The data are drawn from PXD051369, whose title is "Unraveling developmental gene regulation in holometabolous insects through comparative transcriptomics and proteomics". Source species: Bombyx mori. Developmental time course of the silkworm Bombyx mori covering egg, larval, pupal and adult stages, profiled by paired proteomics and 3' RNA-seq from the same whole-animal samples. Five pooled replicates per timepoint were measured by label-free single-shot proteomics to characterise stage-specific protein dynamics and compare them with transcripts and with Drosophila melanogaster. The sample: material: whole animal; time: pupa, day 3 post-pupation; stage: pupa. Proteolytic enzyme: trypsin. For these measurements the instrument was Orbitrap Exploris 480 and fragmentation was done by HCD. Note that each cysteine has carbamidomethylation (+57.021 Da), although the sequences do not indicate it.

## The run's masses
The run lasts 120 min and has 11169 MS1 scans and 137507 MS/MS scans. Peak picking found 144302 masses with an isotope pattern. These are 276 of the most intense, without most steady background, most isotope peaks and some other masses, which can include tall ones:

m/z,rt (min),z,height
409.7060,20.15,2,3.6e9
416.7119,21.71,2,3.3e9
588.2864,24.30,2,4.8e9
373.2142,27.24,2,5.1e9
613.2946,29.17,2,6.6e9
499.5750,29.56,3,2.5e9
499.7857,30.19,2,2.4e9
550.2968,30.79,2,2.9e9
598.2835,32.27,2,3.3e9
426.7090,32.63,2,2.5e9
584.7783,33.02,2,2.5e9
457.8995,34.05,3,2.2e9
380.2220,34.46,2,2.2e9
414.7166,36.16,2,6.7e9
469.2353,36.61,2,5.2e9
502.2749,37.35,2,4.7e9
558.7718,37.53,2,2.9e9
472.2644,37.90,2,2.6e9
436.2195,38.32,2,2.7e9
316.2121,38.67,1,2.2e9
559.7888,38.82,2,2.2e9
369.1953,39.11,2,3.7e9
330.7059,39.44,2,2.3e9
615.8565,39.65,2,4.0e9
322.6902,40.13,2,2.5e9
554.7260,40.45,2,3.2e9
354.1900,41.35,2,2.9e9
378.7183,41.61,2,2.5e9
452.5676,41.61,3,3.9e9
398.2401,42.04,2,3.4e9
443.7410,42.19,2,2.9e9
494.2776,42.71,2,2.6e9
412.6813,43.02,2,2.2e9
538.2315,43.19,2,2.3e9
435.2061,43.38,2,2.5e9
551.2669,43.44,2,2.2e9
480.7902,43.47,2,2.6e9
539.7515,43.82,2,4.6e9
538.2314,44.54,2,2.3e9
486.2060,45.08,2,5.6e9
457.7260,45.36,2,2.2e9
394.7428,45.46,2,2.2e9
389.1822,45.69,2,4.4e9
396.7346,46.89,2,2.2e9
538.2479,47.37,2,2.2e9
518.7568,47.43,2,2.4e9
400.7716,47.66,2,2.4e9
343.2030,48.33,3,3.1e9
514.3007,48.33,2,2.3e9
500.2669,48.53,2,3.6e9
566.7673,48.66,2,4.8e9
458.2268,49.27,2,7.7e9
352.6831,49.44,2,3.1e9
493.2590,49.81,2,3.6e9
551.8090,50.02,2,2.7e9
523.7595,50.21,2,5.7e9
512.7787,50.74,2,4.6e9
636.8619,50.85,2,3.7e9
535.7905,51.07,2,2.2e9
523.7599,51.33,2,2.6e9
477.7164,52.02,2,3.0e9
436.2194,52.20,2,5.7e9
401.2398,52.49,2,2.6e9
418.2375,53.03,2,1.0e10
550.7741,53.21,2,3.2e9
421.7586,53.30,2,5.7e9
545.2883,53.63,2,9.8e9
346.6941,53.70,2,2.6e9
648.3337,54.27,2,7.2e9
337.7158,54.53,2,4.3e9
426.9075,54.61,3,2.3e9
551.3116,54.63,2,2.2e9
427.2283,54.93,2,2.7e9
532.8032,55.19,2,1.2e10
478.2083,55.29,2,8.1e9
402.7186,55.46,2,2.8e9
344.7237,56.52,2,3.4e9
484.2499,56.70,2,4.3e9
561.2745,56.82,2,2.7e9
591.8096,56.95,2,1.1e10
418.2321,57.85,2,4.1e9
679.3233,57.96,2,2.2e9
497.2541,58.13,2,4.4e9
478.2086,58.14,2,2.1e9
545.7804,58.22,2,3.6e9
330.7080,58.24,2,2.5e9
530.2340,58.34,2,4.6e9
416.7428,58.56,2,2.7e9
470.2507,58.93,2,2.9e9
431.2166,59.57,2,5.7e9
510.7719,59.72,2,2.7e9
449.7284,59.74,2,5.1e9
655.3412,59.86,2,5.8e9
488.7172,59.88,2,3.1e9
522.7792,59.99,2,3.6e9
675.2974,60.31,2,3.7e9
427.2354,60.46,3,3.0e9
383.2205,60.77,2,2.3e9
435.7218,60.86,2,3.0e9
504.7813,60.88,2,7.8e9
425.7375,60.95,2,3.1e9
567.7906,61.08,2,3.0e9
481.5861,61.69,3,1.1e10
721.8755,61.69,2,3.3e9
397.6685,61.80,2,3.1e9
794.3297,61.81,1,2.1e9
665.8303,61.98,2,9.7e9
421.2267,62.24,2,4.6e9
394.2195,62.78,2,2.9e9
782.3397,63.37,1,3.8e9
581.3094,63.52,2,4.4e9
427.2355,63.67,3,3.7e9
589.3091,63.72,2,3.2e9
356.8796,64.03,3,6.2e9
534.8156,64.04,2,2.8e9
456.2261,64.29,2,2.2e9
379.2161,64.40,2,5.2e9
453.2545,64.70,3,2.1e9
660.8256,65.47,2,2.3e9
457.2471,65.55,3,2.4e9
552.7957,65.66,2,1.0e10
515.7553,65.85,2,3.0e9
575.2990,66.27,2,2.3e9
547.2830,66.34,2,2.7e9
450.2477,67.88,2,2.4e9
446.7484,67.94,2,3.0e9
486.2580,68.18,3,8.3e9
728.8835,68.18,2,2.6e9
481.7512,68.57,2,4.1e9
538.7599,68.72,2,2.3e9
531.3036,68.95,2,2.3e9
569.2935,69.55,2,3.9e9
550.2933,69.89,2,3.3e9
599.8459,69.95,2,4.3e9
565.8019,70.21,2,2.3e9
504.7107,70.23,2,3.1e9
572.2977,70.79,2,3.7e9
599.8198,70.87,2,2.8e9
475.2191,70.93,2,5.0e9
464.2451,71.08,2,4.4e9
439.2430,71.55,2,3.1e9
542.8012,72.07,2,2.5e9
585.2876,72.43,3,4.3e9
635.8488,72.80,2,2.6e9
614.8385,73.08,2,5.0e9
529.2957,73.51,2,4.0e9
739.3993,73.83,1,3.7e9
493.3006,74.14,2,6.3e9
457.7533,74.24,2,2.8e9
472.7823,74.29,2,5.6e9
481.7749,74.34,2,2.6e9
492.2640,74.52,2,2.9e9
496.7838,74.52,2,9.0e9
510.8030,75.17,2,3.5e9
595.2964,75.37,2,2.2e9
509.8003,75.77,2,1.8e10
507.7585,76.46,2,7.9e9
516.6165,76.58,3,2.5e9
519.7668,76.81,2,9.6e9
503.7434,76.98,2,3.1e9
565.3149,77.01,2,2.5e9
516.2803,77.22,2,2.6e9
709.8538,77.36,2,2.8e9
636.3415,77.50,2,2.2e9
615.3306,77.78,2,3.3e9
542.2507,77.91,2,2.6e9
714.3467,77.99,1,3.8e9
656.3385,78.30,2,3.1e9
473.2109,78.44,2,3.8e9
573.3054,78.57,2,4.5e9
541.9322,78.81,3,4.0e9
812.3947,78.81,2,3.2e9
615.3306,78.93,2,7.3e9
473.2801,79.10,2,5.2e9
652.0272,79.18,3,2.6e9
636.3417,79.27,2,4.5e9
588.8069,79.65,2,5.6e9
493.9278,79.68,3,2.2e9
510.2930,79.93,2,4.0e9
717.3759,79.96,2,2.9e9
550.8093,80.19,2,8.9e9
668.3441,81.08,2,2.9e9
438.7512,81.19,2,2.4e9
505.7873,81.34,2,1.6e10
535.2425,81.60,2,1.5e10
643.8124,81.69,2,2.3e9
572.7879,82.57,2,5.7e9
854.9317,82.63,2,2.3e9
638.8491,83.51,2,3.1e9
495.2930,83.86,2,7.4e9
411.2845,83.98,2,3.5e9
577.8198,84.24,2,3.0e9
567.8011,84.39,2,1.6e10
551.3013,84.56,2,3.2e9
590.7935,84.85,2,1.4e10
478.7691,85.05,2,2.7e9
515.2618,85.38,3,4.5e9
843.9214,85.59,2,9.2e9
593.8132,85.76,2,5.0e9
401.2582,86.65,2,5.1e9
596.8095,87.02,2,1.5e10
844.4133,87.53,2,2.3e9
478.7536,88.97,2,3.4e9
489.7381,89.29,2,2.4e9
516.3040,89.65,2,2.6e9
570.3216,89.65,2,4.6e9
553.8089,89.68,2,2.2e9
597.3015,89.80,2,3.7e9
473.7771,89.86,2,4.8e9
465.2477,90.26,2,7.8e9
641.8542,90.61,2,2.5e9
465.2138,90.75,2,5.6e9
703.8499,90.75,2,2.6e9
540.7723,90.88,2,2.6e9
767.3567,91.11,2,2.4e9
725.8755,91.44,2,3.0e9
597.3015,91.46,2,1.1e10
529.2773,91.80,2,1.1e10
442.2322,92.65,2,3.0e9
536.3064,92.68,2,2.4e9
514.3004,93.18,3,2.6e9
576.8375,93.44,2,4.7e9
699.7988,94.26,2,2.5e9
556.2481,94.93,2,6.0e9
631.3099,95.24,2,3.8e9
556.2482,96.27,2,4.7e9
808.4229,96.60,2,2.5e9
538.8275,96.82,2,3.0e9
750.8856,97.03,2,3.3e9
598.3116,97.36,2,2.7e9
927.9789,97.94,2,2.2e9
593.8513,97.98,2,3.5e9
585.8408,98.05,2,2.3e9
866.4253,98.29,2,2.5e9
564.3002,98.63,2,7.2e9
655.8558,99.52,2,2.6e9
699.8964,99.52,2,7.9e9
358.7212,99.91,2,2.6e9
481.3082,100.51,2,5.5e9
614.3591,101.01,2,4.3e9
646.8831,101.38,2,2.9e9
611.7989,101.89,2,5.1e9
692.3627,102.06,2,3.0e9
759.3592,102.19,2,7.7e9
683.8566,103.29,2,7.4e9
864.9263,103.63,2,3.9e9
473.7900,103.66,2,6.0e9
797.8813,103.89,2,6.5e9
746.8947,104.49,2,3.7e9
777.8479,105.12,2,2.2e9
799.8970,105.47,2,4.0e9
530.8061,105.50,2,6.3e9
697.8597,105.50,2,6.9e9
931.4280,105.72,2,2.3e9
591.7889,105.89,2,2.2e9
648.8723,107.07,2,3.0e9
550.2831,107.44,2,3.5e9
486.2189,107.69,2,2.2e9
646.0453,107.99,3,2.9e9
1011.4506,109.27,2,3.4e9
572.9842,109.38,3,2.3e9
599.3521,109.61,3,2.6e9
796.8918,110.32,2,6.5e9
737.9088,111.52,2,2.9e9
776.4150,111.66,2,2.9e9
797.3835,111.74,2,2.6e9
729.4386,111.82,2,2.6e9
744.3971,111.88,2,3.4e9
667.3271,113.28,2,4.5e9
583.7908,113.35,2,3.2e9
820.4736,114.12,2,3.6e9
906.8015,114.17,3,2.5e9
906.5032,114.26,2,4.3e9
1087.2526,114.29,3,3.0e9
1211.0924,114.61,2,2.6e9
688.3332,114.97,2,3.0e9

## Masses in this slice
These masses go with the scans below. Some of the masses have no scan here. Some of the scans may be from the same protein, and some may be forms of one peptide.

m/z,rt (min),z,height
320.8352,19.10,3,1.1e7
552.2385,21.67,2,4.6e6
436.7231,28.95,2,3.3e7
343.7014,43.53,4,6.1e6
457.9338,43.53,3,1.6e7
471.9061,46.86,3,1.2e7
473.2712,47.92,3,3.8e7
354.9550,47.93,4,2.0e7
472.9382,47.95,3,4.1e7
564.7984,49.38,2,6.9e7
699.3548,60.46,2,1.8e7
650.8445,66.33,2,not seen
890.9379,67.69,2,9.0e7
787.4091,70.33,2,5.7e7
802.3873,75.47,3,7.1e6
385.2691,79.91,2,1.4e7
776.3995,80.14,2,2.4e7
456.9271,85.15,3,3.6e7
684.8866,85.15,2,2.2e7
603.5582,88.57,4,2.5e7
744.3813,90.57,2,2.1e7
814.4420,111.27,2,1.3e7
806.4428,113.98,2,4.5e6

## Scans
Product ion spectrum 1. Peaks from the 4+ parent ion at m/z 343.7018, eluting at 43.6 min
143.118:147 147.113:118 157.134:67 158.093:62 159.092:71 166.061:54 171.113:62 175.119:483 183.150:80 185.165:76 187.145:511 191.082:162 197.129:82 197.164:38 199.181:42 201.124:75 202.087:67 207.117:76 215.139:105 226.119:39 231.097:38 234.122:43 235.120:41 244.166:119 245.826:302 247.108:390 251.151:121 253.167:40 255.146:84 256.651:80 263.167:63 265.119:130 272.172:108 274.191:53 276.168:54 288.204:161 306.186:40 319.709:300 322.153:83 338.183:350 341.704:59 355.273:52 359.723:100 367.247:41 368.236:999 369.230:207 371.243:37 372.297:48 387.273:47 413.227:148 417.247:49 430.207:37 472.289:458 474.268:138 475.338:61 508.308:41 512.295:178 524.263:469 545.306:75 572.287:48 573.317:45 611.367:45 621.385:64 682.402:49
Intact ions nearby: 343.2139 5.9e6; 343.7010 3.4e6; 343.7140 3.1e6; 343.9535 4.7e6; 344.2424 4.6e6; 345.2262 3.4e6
Matches:
#1 LHPQTLAVVHTR - confident, 99%
From: Glycine cleavage system P protein (A0A8R2DPA1)
What each peak is:
- y1-17, 158.09
- y1, 175.12
- y3^2, 207.12
- b2, 251.15
- y4^2, 256.65
- y2, 276.17
- y5^2, 306.19
- y6^2, 341.70
- y3, 413.23
- y4, 512.30
- y5, 611.37
- y6, 682.40

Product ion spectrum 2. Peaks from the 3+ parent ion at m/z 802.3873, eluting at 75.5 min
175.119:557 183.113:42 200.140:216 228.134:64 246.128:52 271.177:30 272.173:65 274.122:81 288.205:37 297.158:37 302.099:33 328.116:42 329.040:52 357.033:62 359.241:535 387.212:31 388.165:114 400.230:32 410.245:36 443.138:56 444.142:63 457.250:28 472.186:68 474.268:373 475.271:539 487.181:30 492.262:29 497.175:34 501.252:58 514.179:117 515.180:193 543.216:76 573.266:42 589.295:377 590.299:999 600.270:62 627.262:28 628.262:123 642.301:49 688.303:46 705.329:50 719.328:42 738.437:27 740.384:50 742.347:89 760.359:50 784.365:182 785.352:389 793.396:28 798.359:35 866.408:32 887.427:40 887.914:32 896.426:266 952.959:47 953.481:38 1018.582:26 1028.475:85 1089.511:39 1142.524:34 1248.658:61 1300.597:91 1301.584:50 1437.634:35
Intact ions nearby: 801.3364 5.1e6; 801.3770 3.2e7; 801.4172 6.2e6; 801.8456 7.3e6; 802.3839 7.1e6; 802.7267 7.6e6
Matches:
#1 NICLIPVSAHGTNPASAHMAGMR - probable, 90%
From: Glycine cleavage system P protein (A0A8R2DPA1)
What each peak is:
- y1, 175.12
- a2, 200.14
- b2, 228.13
- b3, 388.17
- b4, 501.25
- y14^2, 719.33
- y16^2, 798.36
- y18-18^2, 887.43
- y18-17^2, 887.91
- y18^2, 896.43
- y19^2, 952.96
- y10, 1028.48
- y21^2, 1089.51
- y11, 1142.52
- y13, 1300.60
- y14, 1437.63

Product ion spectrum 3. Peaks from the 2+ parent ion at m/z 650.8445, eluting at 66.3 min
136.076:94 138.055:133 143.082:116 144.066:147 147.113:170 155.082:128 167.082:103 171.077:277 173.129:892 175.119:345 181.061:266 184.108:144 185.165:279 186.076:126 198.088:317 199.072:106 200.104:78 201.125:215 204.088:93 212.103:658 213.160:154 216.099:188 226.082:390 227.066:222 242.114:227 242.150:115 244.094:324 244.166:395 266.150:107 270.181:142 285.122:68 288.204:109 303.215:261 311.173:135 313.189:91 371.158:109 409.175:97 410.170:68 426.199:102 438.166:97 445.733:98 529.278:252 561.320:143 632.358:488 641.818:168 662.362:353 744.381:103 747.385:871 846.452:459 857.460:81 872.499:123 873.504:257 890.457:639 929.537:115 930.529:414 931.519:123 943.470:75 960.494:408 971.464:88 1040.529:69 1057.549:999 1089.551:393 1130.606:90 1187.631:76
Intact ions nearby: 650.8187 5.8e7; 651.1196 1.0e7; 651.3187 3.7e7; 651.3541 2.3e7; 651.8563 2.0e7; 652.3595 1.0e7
Matches:
#1 SLDQLTNDAVPK - possible, 40%
From: Glycine cleavage system P protein (A0A8R2DPA1), if the peptide is right
What each peak is:
- y1, 147.11
- a2, 173.13
- b2, 201.13
- y2, 244.17
- b4-18, 426.20
- y7, 744.38
- y8, 857.46
Further peaks fit a co-eluting peptide: QDPNVDACLLR (2+, m/z 650.82): y1 175.12, b2 244.09, y2 288.20, y4 561.32, y5 632.36, y6 747.39, y7 846.45, y8 960.49, y9 1057.55

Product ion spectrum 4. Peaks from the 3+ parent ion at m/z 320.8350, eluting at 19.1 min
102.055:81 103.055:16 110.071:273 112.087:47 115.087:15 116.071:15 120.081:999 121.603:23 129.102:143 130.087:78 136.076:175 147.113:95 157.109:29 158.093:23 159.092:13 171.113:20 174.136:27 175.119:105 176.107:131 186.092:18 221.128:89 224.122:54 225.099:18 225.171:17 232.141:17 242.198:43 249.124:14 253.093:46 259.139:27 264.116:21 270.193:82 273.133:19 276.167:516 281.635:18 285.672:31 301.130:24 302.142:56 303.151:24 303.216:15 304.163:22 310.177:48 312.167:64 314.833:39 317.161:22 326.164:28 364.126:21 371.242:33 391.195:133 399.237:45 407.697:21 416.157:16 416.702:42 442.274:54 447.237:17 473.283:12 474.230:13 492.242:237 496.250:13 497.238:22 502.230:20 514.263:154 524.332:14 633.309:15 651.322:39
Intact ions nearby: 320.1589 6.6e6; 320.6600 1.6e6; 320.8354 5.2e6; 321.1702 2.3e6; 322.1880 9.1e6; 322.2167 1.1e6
Matches:
#1 RLEDHYK - confident, 99%
From: Glycine cleavage system P protein (A0A8R2DPA1)
What each peak is:
- E immonium, 102.06
- H immonium, 110.07
- R-17 immonium, 112.09
- y1-18, 129.10
- y1-17, 130.09
- Y immonium, 136.08
- y1, 147.11
- y3^2, 224.12
- a2, 242.20
- b4-17^2, 249.12
- b2, 270.19
- y4^2, 281.64
- y2, 310.18
- precursor-18^3, 314.83
- b5-18^2, 317.16
- b5^2, 326.16
- a3, 371.24
- b3, 399.24
- b6^2, 407.70
- internal DHY, 416.16
- y3, 447.24
- b4-18, 496.25
- b4-17, 497.24
- b4, 514.26
- b5-18, 633.31
- b5, 651.32

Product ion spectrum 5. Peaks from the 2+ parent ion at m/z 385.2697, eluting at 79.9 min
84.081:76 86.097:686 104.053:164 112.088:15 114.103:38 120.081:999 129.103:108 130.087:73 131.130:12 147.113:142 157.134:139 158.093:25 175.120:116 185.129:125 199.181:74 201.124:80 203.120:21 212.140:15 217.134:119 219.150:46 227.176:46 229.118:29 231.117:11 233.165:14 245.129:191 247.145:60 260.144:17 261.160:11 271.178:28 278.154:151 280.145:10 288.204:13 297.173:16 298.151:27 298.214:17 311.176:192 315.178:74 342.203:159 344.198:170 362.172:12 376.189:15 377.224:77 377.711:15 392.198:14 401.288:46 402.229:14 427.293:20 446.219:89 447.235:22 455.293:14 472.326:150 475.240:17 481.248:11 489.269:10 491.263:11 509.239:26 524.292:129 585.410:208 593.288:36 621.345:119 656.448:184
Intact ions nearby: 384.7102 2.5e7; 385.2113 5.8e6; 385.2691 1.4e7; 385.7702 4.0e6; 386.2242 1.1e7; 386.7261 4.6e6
Matches:
#1 LALALIR - likely, 65%
#2 LALALLR - unlikely, 30%
#3 IAIALIR - unlikely, 5%
I/L variants: identical fragment masses.
From: Glycine cleavage system P protein (A0A8R2DPA1)
What each peak is for the leading candidate:
- L/I immonium, 86.10
- R-17 immonium, 112.09
- a2, 157.13
- y1-17, 158.09
- y1, 175.12
- b2, 185.13
- y2-17, 271.18
- y2, 288.20
- b3, 298.21
- y3, 401.29
- y4, 472.33
- y5, 585.41
- y6, 656.45

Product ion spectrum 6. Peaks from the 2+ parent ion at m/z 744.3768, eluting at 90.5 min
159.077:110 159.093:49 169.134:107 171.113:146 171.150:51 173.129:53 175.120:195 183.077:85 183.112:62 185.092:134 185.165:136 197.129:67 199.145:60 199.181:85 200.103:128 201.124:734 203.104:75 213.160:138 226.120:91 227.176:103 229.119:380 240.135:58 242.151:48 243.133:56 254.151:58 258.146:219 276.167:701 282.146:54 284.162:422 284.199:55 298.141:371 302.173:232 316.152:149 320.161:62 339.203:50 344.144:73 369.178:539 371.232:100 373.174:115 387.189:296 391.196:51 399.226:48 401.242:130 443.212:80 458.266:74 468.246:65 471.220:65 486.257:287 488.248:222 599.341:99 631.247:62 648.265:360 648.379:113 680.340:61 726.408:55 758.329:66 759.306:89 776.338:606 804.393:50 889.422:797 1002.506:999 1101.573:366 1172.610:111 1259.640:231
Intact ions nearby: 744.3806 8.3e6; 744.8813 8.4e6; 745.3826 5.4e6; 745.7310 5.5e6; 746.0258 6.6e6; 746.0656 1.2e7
Matches:
#1 DISAVLLQCPDTR - probable, 90%
From: Glycine cleavage system P protein (A0A8R2DPA1)
What each peak is:
- internal SA, 159.08
- internal AV, 171.11
- y1, 175.12
- internal VL-28, 185.17
- internal LL-28, 199.18
- a2, 201.12
- internal VL, 213.16
- internal LL, 227.18
- b2, 229.12
- internal SAV-18, 240.14
- internal LQ, 242.15
- internal SAV, 258.15
- y2, 276.17
- internal AVL, 284.20
- b3-18, 298.14
- b3, 316.15
- b4-18, 369.18
- internal ISAV, 371.23
- b4, 387.19
- y3, 391.20
- a5, 458.27
- b5-18, 468.25
- y4-17, 471.22
- b5, 486.26
- y4, 488.25
- b6, 599.34
- y5-17, 631.25
- y6-18, 758.33
- y6-17, 759.31
- y6, 776.34
- y7, 889.42
- y8, 1002.51
- y9, 1101.57
- y10, 1172.61
- y11, 1259.64

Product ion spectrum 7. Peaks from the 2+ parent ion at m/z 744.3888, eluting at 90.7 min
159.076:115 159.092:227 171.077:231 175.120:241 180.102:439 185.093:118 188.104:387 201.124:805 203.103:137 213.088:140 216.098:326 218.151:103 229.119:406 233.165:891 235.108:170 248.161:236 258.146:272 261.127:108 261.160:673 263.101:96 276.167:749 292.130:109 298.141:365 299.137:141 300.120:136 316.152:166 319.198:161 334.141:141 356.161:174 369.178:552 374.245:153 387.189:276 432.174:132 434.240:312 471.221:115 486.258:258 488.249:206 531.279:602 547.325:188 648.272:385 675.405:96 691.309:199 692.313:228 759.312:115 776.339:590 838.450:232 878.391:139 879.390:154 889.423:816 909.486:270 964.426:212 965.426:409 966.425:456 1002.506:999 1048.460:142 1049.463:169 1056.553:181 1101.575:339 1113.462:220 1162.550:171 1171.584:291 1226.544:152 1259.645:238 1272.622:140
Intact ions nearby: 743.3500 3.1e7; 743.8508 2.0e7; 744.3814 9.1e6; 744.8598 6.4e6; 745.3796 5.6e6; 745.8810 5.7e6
Same precursor as scan 6 and at about the same time. Recurring here: that scan's y1, y2, y4, y6, y7, y8, y9 and y11.
Matches:
#1 DISAVLLQCPDTR - probable, 90%
From: Glycine cleavage system P protein (A0A8R2DPA1)
What each peak is:
- internal SA, 159.08
- y1, 175.12
- internal PD-28, 185.09
- a2, 201.12
- internal PD, 213.09
- b2, 229.12
- internal SAV, 258.15
- y2, 276.17
- b3-18, 298.14
- b3, 316.15
- b4-18, 369.18
- b4, 387.19
- y4-17, 471.22
- b5, 486.26
- y4, 488.25
- y6-17, 759.31
- y6, 776.34
- y7, 889.42
- y8, 1002.51
- y9, 1101.58
- y11, 1259.65

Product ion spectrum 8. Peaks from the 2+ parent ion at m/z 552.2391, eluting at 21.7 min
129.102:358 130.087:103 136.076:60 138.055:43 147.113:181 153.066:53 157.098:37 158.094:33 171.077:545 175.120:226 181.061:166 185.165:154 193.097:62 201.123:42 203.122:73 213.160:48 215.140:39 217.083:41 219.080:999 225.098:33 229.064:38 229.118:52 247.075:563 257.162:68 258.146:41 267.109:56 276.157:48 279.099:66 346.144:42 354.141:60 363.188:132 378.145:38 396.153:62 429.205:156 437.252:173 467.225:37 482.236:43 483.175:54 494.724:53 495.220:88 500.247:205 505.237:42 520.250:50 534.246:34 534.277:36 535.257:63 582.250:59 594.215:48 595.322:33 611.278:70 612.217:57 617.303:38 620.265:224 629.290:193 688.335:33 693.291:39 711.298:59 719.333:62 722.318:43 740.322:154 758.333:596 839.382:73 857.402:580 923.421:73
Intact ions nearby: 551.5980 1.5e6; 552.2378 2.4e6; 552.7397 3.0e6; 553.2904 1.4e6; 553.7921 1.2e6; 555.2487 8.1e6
Matches:
#1 DMVEEHSEK - confident, 99%
From: Glycine cleavage system P protein (A0A8R2DPA1)
What each peak is:
- y1-18, 129.10
- y1-17, 130.09
- y1, 147.11
- internal VE-28, 201.12
- internal SE, 217.08
- a2, 219.08
- internal HS, 225.10
- b2-18, 229.06
- internal VE, 229.12
- b2, 247.08
- y2-18, 258.15
- internal EH, 267.11
- y2, 276.16
- b3, 346.14
- internal EHS, 354.14
- y3, 363.19
- internal EEH-18, 378.15
- internal EEH, 396.15
- y7^2, 429.21
- y4-18, 482.24
- y8^2, 494.72
- internal VEEH, 495.22
- y4, 500.25
- y5-18, 611.28
- y5, 629.29
- y6-18, 740.32
- y6, 758.33
- y7, 857.40

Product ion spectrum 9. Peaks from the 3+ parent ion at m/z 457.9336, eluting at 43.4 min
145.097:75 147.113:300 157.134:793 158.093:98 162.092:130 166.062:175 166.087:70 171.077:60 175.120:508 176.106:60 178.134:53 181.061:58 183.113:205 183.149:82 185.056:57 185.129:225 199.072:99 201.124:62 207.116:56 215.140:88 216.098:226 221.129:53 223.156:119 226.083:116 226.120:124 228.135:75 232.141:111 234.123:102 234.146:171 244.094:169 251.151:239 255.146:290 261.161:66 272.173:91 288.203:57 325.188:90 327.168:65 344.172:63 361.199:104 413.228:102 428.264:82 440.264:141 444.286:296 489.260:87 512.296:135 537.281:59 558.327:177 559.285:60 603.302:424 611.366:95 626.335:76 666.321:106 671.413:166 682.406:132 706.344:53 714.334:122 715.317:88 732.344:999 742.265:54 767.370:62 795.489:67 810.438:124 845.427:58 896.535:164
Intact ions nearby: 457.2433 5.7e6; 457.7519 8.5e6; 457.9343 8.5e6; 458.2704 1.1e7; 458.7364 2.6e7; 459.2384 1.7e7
The same neutral mass as scan 1, in a different charge state and at about the same time. Recurring here: scan 1's b2, y1, y3, y3^2, y4, y5 and y6.
Matches:
#1 LHPQTLAVVHTR - confident, 99%
From: Glycine cleavage system P protein (A0A8R2DPA1)
What each peak is:
- y1-17, 158.09
- y1, 175.12
- y3^2, 207.12
- a2, 223.16
- b2, 251.15
- y3, 413.23
- y4, 512.30
- y5, 611.37
- y6, 682.41
- y7, 795.49
- y8, 896.54

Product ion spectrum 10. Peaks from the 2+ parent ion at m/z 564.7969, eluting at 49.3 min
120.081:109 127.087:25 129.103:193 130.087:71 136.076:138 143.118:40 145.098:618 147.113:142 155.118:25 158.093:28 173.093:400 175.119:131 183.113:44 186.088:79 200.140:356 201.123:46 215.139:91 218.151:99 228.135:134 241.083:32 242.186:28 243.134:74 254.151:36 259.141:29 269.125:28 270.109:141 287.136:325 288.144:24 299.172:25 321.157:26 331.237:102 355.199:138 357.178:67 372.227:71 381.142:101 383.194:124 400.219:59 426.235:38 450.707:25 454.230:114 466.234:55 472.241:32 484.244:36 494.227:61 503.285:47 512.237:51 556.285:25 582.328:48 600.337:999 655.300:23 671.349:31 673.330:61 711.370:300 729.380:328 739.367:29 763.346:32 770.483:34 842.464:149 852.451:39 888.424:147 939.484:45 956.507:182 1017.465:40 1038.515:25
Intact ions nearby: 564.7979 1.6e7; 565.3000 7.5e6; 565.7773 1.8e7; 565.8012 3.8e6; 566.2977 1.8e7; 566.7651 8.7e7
Matches:
#1 TANIEPGDIAK - confident, 99%
From: Glycine cleavage system P protein (A0A8R2DPA1)
What each peak is:
- y1-18, 129.10
- y1-17, 130.09
- a2, 145.10
- y1, 147.11
- internal AN-28, 158.09
- b2, 173.09
- internal AN, 186.09
- y2-18, 200.14
- y2-17, 201.12
- internal IE-28, 215.14
- y2, 218.15
- internal NI, 228.14
- internal IE, 243.13
- a3, 259.14
- b3-18, 269.13
- b3-17, 270.11
- b3, 287.14
- internal ANI, 299.17
- y3, 331.24
- internal NIE, 357.18
- a4, 372.23
- b4-17, 383.19
- b4, 400.22
- internal NIEP, 454.23
- y5, 503.29
- b5-17, 512.24
- precursor-17^2, 556.29
- y6-18, 582.33
- y6, 600.34
- y7-18, 711.37
- y7, 729.38
- y8, 842.46
- y9-17, 939.48
- y9, 956.51

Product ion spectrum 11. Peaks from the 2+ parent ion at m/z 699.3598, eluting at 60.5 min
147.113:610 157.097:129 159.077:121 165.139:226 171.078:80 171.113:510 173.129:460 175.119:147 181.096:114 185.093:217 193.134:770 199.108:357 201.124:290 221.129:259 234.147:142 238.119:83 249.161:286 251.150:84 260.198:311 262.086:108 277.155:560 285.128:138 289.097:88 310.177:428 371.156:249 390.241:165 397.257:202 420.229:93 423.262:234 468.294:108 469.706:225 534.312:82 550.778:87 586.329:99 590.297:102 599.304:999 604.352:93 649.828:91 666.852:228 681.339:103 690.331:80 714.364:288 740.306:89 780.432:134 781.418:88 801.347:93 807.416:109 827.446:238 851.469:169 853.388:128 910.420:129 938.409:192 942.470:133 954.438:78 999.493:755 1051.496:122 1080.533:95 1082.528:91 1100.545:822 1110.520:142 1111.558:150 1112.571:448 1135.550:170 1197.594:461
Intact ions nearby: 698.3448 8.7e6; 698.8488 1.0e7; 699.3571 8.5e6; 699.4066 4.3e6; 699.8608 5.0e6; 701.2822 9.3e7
Matches:
#1 VTPTGDIDMAHLK - confident, 99%
From: Glycine cleavage system P protein (A0A8R2DPA1)
What each peak is:
- y1, 147.11
- internal TG, 159.08
- internal TP-28, 171.11
- a2, 173.13
- internal TP-18, 181.10
- internal TP, 199.11
- b2, 201.12
- internal HL, 251.15
- y2, 260.20
- internal PTGD, 371.16
- y3, 397.26
- y4, 468.29
- y10^2, 550.78
- y11-18^2, 590.30
- y11^2, 599.30
- y12^2, 649.83
- y6, 714.36
- y7, 827.45
- y8, 942.47
- y9, 999.49
- y10-18, 1082.53
- y10, 1100.55
- y11, 1197.59

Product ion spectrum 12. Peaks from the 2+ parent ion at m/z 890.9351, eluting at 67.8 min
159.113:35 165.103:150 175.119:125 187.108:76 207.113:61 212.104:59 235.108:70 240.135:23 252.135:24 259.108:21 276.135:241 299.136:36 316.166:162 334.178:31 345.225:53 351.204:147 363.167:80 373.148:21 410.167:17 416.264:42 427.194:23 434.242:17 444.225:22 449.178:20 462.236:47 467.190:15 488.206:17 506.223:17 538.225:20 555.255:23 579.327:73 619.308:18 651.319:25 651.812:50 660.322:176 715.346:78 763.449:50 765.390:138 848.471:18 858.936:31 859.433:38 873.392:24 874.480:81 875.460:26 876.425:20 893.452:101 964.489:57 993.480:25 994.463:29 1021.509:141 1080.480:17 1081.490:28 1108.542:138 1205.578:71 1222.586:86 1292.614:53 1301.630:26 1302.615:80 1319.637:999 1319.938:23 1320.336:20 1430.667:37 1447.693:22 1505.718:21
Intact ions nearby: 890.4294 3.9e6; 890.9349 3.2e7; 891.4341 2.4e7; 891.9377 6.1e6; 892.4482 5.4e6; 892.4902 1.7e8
Matches:
#1 VSFQPNSGAQGEYAGLR - confident, 99%
From: Glycine cleavage system P protein (A0A8R2DPA1)
What each peak is:
- a2, 159.11
- y1, 175.12
- b2, 187.11
- internal SF-28, 207.11
- internal PN, 212.10
- internal SF, 235.11
- internal FQ, 276.14
- internal PNS, 299.14
- b3-18, 316.17
- b3, 334.18
- y3, 345.23
- internal SFQ, 363.17
- y4, 416.26
- internal QPNS, 427.19
- a4, 434.24
- b4-18, 444.23
- b4, 462.24
- internal PNSGAQ, 555.26
- y5, 579.33
- y13-18^2, 651.32
- y13-17^2, 651.81
- y13^2, 660.32
- y14-18^2, 715.35
- y7, 765.39
- y8-17, 876.43
- y8, 893.45
- y9, 964.49
- y10, 1021.51
- y11, 1108.54
- y12, 1222.59
- y13-18, 1301.63
- y13-17, 1302.62
- y13, 1319.64
- y14-17, 1430.67
- y14, 1447.69

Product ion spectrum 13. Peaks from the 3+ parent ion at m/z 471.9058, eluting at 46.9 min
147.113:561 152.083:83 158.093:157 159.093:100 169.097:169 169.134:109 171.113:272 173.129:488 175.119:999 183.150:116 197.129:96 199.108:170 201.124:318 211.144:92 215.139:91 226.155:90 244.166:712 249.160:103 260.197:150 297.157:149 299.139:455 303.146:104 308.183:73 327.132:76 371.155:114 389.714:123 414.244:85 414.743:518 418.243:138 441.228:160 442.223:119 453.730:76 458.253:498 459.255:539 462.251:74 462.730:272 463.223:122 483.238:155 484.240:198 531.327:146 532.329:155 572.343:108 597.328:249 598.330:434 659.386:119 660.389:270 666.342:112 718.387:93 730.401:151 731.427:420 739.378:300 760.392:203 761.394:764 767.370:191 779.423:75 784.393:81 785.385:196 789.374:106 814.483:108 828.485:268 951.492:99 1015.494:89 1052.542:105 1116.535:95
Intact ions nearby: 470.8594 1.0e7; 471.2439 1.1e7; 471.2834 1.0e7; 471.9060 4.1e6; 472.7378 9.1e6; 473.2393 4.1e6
Against scan 11, the neutral mass is about 15.99 Da heavier. Shared peaks include that scan's b2, y1 and y2. Shifted by that mass: scan 11's y9 to 1015.49, y10 to 1116.54.
Matches:
#1 VTPTGDIDM(ox)AHLK - probable, 90%
From: Glycine cleavage system P protein (A0A8R2DPA1)
What each peak is:
- y1, 147.11
- a2, 173.13
- b2, 201.12
- y2, 260.20
- b7-18, 666.34
- y9-64, 951.49
- y9, 1015.49
- y10-64, 1052.54
- y10, 1116.54

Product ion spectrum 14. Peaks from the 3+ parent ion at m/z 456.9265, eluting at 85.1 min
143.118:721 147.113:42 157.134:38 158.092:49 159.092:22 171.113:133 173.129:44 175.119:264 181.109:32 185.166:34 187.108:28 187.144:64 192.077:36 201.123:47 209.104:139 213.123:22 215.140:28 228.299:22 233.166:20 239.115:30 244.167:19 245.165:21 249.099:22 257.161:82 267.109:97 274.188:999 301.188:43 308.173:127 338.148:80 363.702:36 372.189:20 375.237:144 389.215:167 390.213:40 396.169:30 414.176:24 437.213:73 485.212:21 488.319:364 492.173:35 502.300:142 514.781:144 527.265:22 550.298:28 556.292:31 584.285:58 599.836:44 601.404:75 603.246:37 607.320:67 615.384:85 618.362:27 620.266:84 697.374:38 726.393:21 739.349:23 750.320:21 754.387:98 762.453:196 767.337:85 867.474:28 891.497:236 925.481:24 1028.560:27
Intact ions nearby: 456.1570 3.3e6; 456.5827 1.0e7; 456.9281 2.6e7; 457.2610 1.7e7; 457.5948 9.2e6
Matches:
#1 GLVAHEFIIDVR - confident, 99%
From: Glycine cleavage system P protein (A0A8R2DPA1)
What each peak is:
- a2, 143.12
- y1-17, 158.09
- b2, 171.11
- y1, 175.12
- internal AH-28, 181.11
- internal AH, 209.10
- internal HE-28, 239.12
- internal HE-18, 249.10
- y2-17, 257.16
- internal HE, 267.11
- y2, 274.19
- internal VAH, 308.17
- internal AHE, 338.15
- y3-17, 372.19
- y3, 389.22
- internal HEF-18, 396.17
- internal HEF, 414.18
- internal VAHE, 437.21
- internal AHEF, 485.21
- y4, 502.30
- y8^2, 514.78
- internal HEFI, 527.27
- y9^2, 550.30
- y10^2, 599.84
- b6, 607.32
- y5, 615.38
- a7, 726.39
- b7, 754.39
- y6, 762.45
- b8, 867.47
- y7, 891.50
- y8, 1028.56

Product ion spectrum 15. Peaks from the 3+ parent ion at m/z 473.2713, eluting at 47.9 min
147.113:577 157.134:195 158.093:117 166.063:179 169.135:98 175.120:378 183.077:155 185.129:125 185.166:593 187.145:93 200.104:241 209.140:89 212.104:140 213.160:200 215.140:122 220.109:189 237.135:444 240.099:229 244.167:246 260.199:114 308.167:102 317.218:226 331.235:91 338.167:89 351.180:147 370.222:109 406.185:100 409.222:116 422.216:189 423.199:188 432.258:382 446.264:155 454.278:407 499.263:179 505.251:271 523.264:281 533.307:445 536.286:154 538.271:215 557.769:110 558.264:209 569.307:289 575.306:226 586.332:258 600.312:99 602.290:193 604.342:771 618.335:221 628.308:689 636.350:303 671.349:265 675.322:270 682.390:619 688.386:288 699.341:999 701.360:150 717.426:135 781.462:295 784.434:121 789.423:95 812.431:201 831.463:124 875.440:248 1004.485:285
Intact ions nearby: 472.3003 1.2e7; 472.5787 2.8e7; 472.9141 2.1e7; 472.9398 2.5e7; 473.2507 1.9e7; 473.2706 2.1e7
Matches:
#1 VHNATLVLDHGIK via the M+1 peak - confident, 99%
From: Glycine cleavage system P protein (A0A8R2DPA1)
What each peak is:
- y1, 147.11
- a2, 209.14
- b2, 237.14
- y2, 260.20
- y3, 317.22
- b3, 351.18
- b4, 422.22
- internal LDHG, 423.20
- y4, 454.28
- b5-18, 505.25
- b5, 523.26
- y5, 569.31
- b6-18, 618.34
- b6, 636.35
- y6, 682.39
- y7, 781.46

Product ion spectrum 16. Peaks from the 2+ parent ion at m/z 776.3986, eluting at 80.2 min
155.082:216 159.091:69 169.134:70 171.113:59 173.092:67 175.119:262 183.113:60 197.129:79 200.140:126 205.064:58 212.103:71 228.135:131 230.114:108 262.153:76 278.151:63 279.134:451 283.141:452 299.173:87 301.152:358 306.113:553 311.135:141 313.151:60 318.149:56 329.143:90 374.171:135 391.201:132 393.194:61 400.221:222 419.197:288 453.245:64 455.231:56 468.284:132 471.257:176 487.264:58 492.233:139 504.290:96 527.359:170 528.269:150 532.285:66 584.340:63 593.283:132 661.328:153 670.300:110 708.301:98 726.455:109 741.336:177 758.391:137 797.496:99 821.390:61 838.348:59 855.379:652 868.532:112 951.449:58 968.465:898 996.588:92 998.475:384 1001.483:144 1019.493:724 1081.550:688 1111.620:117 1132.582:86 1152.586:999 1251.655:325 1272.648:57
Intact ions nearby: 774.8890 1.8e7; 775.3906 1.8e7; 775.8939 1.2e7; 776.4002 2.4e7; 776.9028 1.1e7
Matches:
#1 ATQVAILNANYMSR - confident, 99%
From: Glycine cleavage system P protein (A0A8R2DPA1)
What each peak is:
- b2-18, 155.08
- internal VA, 171.11
- b2, 173.09
- y1, 175.12
- internal QV-28, 200.14
- internal TQ-18, 212.10
- internal QV, 228.14
- internal TQ, 230.11
- y2, 262.15
- b3-18, 283.14
- internal QVA, 299.17
- b3, 301.15
- y3, 393.19
- b4, 400.22
- b5-18, 453.25
- b5, 471.26
- b6, 584.34
- y5, 670.30
- y6, 741.34
- y7-17, 838.35
- y7, 855.38
- y8, 968.47
- y9, 1081.55
- y10, 1152.59
- y11, 1251.66
- b12-18, 1272.65

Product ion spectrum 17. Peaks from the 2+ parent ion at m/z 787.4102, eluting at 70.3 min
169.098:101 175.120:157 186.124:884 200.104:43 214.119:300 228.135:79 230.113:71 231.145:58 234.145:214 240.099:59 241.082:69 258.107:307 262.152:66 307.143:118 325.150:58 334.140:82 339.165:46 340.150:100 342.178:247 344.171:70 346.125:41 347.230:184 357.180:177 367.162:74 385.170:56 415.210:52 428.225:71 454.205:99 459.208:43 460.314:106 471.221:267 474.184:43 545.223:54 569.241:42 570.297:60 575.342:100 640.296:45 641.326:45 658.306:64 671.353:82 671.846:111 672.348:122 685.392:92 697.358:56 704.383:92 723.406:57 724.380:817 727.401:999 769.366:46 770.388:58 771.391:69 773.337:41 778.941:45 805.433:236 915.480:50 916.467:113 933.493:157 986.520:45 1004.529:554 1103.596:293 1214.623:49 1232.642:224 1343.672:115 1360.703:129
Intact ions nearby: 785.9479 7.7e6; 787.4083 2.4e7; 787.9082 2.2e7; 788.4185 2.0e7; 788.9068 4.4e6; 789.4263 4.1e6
Matches:
#1 NVQEVAQTEDILSK - confident, 99%
From: Glycine cleavage system P protein (A0A8R2DPA1)
What each peak is:
- a2, 186.12
- internal AQ, 200.10
- b2, 214.12
- internal VQ, 228.14
- internal QT, 230.11
- y2, 234.15
- internal QE-18, 240.10
- internal QE, 258.11
- b3-17, 325.15
- internal VQE-18, 339.17
- b3, 342.18
- internal TED, 346.13
- y3, 347.23
- internal VQE, 357.18
- internal TEDI, 459.21
- y4, 460.31
- b4, 471.22
- internal QTED, 474.18
- y5, 575.34
- b6, 641.33
- y12-18^2, 671.85
- y12-18^2 iso1, 672.35
- y6, 704.38
- y7, 805.43
- y8-18, 915.48
- y8-17, 916.47
- y8, 933.49
- y9-18, 986.52
- y9, 1004.53
- y10, 1103.60
- y11-18, 1214.62
- y11, 1232.64
- y12-17, 1343.67
- y12, 1360.70

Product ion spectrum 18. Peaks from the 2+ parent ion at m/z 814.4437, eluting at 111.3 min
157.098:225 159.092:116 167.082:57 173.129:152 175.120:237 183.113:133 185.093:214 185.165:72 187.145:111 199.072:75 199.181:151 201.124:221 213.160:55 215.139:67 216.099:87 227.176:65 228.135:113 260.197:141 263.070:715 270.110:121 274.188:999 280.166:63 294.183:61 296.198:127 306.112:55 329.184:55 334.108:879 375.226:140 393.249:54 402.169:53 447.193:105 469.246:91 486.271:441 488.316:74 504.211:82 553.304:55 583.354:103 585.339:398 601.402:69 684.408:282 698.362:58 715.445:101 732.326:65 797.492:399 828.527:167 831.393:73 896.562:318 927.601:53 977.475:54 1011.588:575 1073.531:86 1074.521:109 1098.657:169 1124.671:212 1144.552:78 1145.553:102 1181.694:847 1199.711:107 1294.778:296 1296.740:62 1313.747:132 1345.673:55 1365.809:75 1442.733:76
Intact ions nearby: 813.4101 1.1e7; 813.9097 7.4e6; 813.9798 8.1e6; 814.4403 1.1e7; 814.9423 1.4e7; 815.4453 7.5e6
Matches:
#1 M(ox)DALGLDVLVVPDVR - confident, 99%
From: Glycine cleavage system P protein (A0A8R2DPA1)
What each peak is:
- y1, 175.12
- internal VL-28, 185.17
- b2-64, 199.07
- internal VL, 213.16
- b2, 263.07
- b3-64, 270.11
- y2, 274.19
- internal VVP, 296.20
- a3, 306.11
- b3, 334.11
- b4, 447.19
- y4-17, 469.25
- y4, 486.27
- b5, 504.21
- b6-64, 553.30
- y5, 585.34
- y6, 684.41
- b7, 732.33
- y7, 797.49
- b8, 831.39
- y8, 896.56
- y9, 1011.59
- y10, 1124.67
- y11, 1181.69
- y12, 1294.78
- y13, 1365.81

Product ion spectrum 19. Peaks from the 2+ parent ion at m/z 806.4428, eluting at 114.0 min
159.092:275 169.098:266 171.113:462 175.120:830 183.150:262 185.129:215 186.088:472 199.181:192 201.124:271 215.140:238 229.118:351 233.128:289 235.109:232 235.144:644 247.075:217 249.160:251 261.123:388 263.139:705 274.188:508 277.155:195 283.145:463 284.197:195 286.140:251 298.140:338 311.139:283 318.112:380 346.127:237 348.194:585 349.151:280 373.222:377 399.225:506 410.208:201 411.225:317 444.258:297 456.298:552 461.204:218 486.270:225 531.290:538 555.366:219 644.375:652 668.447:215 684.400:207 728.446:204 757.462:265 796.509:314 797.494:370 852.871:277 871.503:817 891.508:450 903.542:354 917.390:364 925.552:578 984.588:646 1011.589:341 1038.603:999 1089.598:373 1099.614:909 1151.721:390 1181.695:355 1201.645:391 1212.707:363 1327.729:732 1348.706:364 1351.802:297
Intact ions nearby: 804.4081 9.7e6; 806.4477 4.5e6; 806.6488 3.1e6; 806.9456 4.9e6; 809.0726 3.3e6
Compared with scan 18, this peptide measures about 16.00 Da lighter. Recurring here: scan 18's y1, y2, y4, y6, y7, y9 and y11. Shifted by that mass: that scan's b2 to 247.08, b3 to 318.11.
Matches:
#1 MDALGLDVLVVPDVR - probable, 90%
From: Glycine cleavage system P protein (A0A8R2DPA1)
What each peak is:
- y1, 175.12
- b2, 247.08
- y2, 274.19
- b3, 318.11
- y4, 486.27
- y6, 684.40
- y7, 797.49
- y9, 1011.59
- y11, 1181.70

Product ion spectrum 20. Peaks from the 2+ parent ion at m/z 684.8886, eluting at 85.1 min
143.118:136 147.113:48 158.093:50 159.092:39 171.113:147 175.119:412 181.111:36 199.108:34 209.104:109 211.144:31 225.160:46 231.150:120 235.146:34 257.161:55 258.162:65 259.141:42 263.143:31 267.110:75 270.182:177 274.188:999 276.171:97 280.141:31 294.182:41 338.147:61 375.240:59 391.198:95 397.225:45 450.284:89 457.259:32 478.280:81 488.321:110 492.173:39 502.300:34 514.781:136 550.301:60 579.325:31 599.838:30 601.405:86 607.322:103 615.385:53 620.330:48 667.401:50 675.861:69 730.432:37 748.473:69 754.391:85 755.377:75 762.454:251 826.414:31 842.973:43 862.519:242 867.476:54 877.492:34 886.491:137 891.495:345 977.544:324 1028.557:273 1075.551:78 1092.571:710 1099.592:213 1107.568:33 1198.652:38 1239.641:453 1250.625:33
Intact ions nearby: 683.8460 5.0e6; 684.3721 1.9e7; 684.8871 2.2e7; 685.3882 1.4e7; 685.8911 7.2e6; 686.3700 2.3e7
Same neutral mass as scan 14, at another charge and at about the same time. The peaks in common include that scan's y4, y5, y6, y7, y8, y8^2, y9^2 and y10^2.
Matches:
#1 GLVAHEFIIDVR - confident, 99%
From: Glycine cleavage system P protein (A0A8R2DPA1)
What each peak is:
- a2, 143.12
- y1-17, 158.09
- b2, 171.11
- y1, 175.12
- internal AH-28, 181.11
- internal AH, 209.10
- y2-17, 257.16
- internal HE, 267.11
- b3, 270.18
- y2, 274.19
- internal AHE, 338.15
- a5, 450.28
- b5, 478.28
- y4, 502.30
- y8^2, 514.78
- y9^2, 550.30
- a6, 579.33
- y10^2, 599.84
- b6, 607.32
- y5, 615.39
- b7, 754.39
- y6, 762.45
- b8, 867.48
- y7, 891.50
- y8, 1028.56
- y9, 1099.59
- y10, 1198.65

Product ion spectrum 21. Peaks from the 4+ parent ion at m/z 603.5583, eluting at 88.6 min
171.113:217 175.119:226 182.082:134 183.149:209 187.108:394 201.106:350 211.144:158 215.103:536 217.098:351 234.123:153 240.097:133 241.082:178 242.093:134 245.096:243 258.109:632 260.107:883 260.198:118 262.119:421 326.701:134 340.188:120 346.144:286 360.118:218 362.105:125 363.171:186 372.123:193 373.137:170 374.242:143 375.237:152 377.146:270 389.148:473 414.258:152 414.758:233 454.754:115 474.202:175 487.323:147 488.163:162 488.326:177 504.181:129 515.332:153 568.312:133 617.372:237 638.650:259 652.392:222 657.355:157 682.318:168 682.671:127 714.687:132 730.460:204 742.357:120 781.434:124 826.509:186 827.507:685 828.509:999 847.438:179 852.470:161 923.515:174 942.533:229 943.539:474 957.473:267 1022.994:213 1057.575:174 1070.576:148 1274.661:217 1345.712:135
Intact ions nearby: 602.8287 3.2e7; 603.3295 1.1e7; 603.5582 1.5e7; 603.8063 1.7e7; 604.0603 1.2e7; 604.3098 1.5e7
Matches:
#1 LGVPMGYGGPHAGFFAAEHQLVR - confident, 99%
From: Glycine cleavage system P protein (A0A8R2DPA1)
What each peak is:
- b2, 171.11
- y1, 175.12
- y5^2, 326.70
- y4, 515.33
- y18^3, 638.65
- y5, 652.39
- y20^3, 714.69
- y6, 781.43
- y16^2, 847.44
- y7, 852.47
- y8, 923.52
- y18^2, 957.47
- y19^2, 1022.99
- y9, 1070.58
- y11, 1274.66
- y12, 1345.71

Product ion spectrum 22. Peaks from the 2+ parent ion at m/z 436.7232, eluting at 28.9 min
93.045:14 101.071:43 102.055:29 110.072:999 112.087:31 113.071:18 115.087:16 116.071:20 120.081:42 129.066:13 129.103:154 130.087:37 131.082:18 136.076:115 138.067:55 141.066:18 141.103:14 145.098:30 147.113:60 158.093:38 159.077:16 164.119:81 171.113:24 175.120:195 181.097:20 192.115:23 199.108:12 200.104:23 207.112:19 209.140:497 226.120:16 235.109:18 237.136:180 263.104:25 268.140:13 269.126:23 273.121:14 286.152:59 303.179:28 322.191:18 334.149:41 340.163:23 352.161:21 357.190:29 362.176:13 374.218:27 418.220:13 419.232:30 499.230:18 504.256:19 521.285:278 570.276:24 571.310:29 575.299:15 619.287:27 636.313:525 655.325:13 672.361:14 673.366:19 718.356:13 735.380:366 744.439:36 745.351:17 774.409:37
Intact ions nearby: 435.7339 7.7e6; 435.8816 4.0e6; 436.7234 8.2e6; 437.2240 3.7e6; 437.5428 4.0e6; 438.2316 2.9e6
Matches:
#1 HVDFAQR - confident, 99%
From: Glycine cleavage system P protein (A0A8R2DPA1)
What each peak is:
- Q immonium, 101.07
- H immonium, 110.07
- R-17 immonium, 112.09
- F immonium, 120.08
- y1-17, 158.09
- y1, 175.12
- internal AQ, 200.10
- a2, 209.14
- internal DF-28, 235.11
- b2, 237.14
- internal DF, 263.10
- y2-17, 286.15
- y2, 303.18
- b3-18, 334.15
- b3, 352.16
- y3-17, 357.19
- y3, 374.22
- b4, 499.23
- y4-17, 504.26
- y4, 521.29
- y5-17, 619.29
- y5, 636.31
- y6-17, 718.36
- y6, 735.38

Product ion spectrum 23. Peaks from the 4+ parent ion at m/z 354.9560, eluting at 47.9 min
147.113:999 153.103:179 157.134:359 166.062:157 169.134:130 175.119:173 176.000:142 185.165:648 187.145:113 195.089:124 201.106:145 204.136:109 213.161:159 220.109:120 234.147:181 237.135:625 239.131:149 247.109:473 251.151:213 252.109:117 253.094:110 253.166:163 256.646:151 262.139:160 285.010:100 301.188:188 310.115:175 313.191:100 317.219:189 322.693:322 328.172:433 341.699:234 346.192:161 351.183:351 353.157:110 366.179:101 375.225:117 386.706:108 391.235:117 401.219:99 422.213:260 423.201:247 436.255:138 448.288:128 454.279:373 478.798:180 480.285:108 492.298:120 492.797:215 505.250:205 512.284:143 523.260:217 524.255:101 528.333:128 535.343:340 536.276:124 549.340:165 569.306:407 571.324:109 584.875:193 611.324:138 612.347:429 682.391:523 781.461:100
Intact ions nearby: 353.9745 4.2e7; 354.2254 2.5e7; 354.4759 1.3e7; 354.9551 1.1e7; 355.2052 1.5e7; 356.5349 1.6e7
Matches:
#1 VHNATLVLDHGIK - confident, 99%
From: Glycine cleavage system P protein (A0A8R2DPA1)
What each peak is:
- y1, 147.11
- b2, 237.14
- b5^2, 262.14
- internal DHG, 310.12
- y3, 317.22
- y6^2, 341.70
- b3, 351.18
- internal LDH, 366.18
- y7^2, 391.24
- b4, 422.21
- internal LDHG, 423.20
- y4, 454.28
- b5-18, 505.25
- b5, 523.26
- y5, 569.31
- y6, 682.39
- y7, 781.46

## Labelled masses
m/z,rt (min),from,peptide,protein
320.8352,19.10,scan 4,RLEDHYK,Glycine cleavage system P protein (A0A8R2DPA1)
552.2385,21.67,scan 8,DMVEEHSEK,Glycine cleavage system P protein (A0A8R2DPA1)
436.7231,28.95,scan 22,HVDFAQR,Glycine cleavage system P protein (A0A8R2DPA1)
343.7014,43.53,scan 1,LHPQTLAVVHTR,Glycine cleavage system P protein (A0A8R2DPA1)
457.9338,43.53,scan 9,LHPQTLAVVHTR,Glycine cleavage system P protein (A0A8R2DPA1)
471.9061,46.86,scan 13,VTPTGDIDM(ox)AHLK,Glycine cleavage system P protein (A0A8R2DPA1)
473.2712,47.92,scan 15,VHNATLVLDHGIK via the M+1 peak,Glycine cleavage system P protein (A0A8R2DPA1)
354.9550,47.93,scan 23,VHNATLVLDHGIK,Glycine cleavage system P protein (A0A8R2DPA1)
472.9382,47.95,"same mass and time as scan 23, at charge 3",VHNATLVLDHGIK,Glycine cleavage system P protein (A0A8R2DPA1)
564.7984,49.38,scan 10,TANIEPGDIAK,Glycine cleavage system P protein (A0A8R2DPA1)
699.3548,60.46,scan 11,VTPTGDIDMAHLK,Glycine cleavage system P protein (A0A8R2DPA1)
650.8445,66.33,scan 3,SLDQLTNDAVPK (only a guess),"Glycine cleavage system P protein (A0A8R2DPA1), if the peptide is right"
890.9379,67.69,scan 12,VSFQPNSGAQGEYAGLR,Glycine cleavage system P protein (A0A8R2DPA1)
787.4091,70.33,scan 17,NVQEVAQTEDILSK,Glycine cleavage system P protein (A0A8R2DPA1)
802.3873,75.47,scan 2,NICLIPVSAHGTNPASAHMAGMR,Glycine cleavage system P protein (A0A8R2DPA1)
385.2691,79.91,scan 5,LALALIR (I or L uncertain),Glycine cleavage system P protein (A0A8R2DPA1)
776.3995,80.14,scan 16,ATQVAILNANYMSR,Glycine cleavage system P protein (A0A8R2DPA1)
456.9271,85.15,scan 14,GLVAHEFIIDVR,Glycine cleavage system P protein (A0A8R2DPA1)
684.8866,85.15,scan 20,GLVAHEFIIDVR,Glycine cleavage system P protein (A0A8R2DPA1)
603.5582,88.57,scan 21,LGVPMGYGGPHAGFFAAEHQLVR,Glycine cleavage system P protein (A0A8R2DPA1)
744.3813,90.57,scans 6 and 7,DISAVLLQCPDTR,Glycine cleavage system P protein (A0A8R2DPA1)
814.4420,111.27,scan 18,M(ox)DALGLDVLVVPDVR,Glycine cleavage system P protein (A0A8R2DPA1)
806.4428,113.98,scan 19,MDALGLDVLVVPDVR,Glycine cleavage system P protein (A0A8R2DPA1)

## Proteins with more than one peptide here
- Scans 1, 2, 4, 5, 6, 7, 8, 9, 10, 11, 12, 13, 14, 15, 16, 17, 18, 19, 20, 21, 22 and 23: 16 peptides of Glycine cleavage system P protein (A0A8R2DPA1). These scans cover residues 213-259, 286-292, 309-331, 400-412, 483-496, 601-617, 632-654, 660-681, 821-841, 849-860 and 865-875 of its 1001 residues. Scan 3 may belong here too.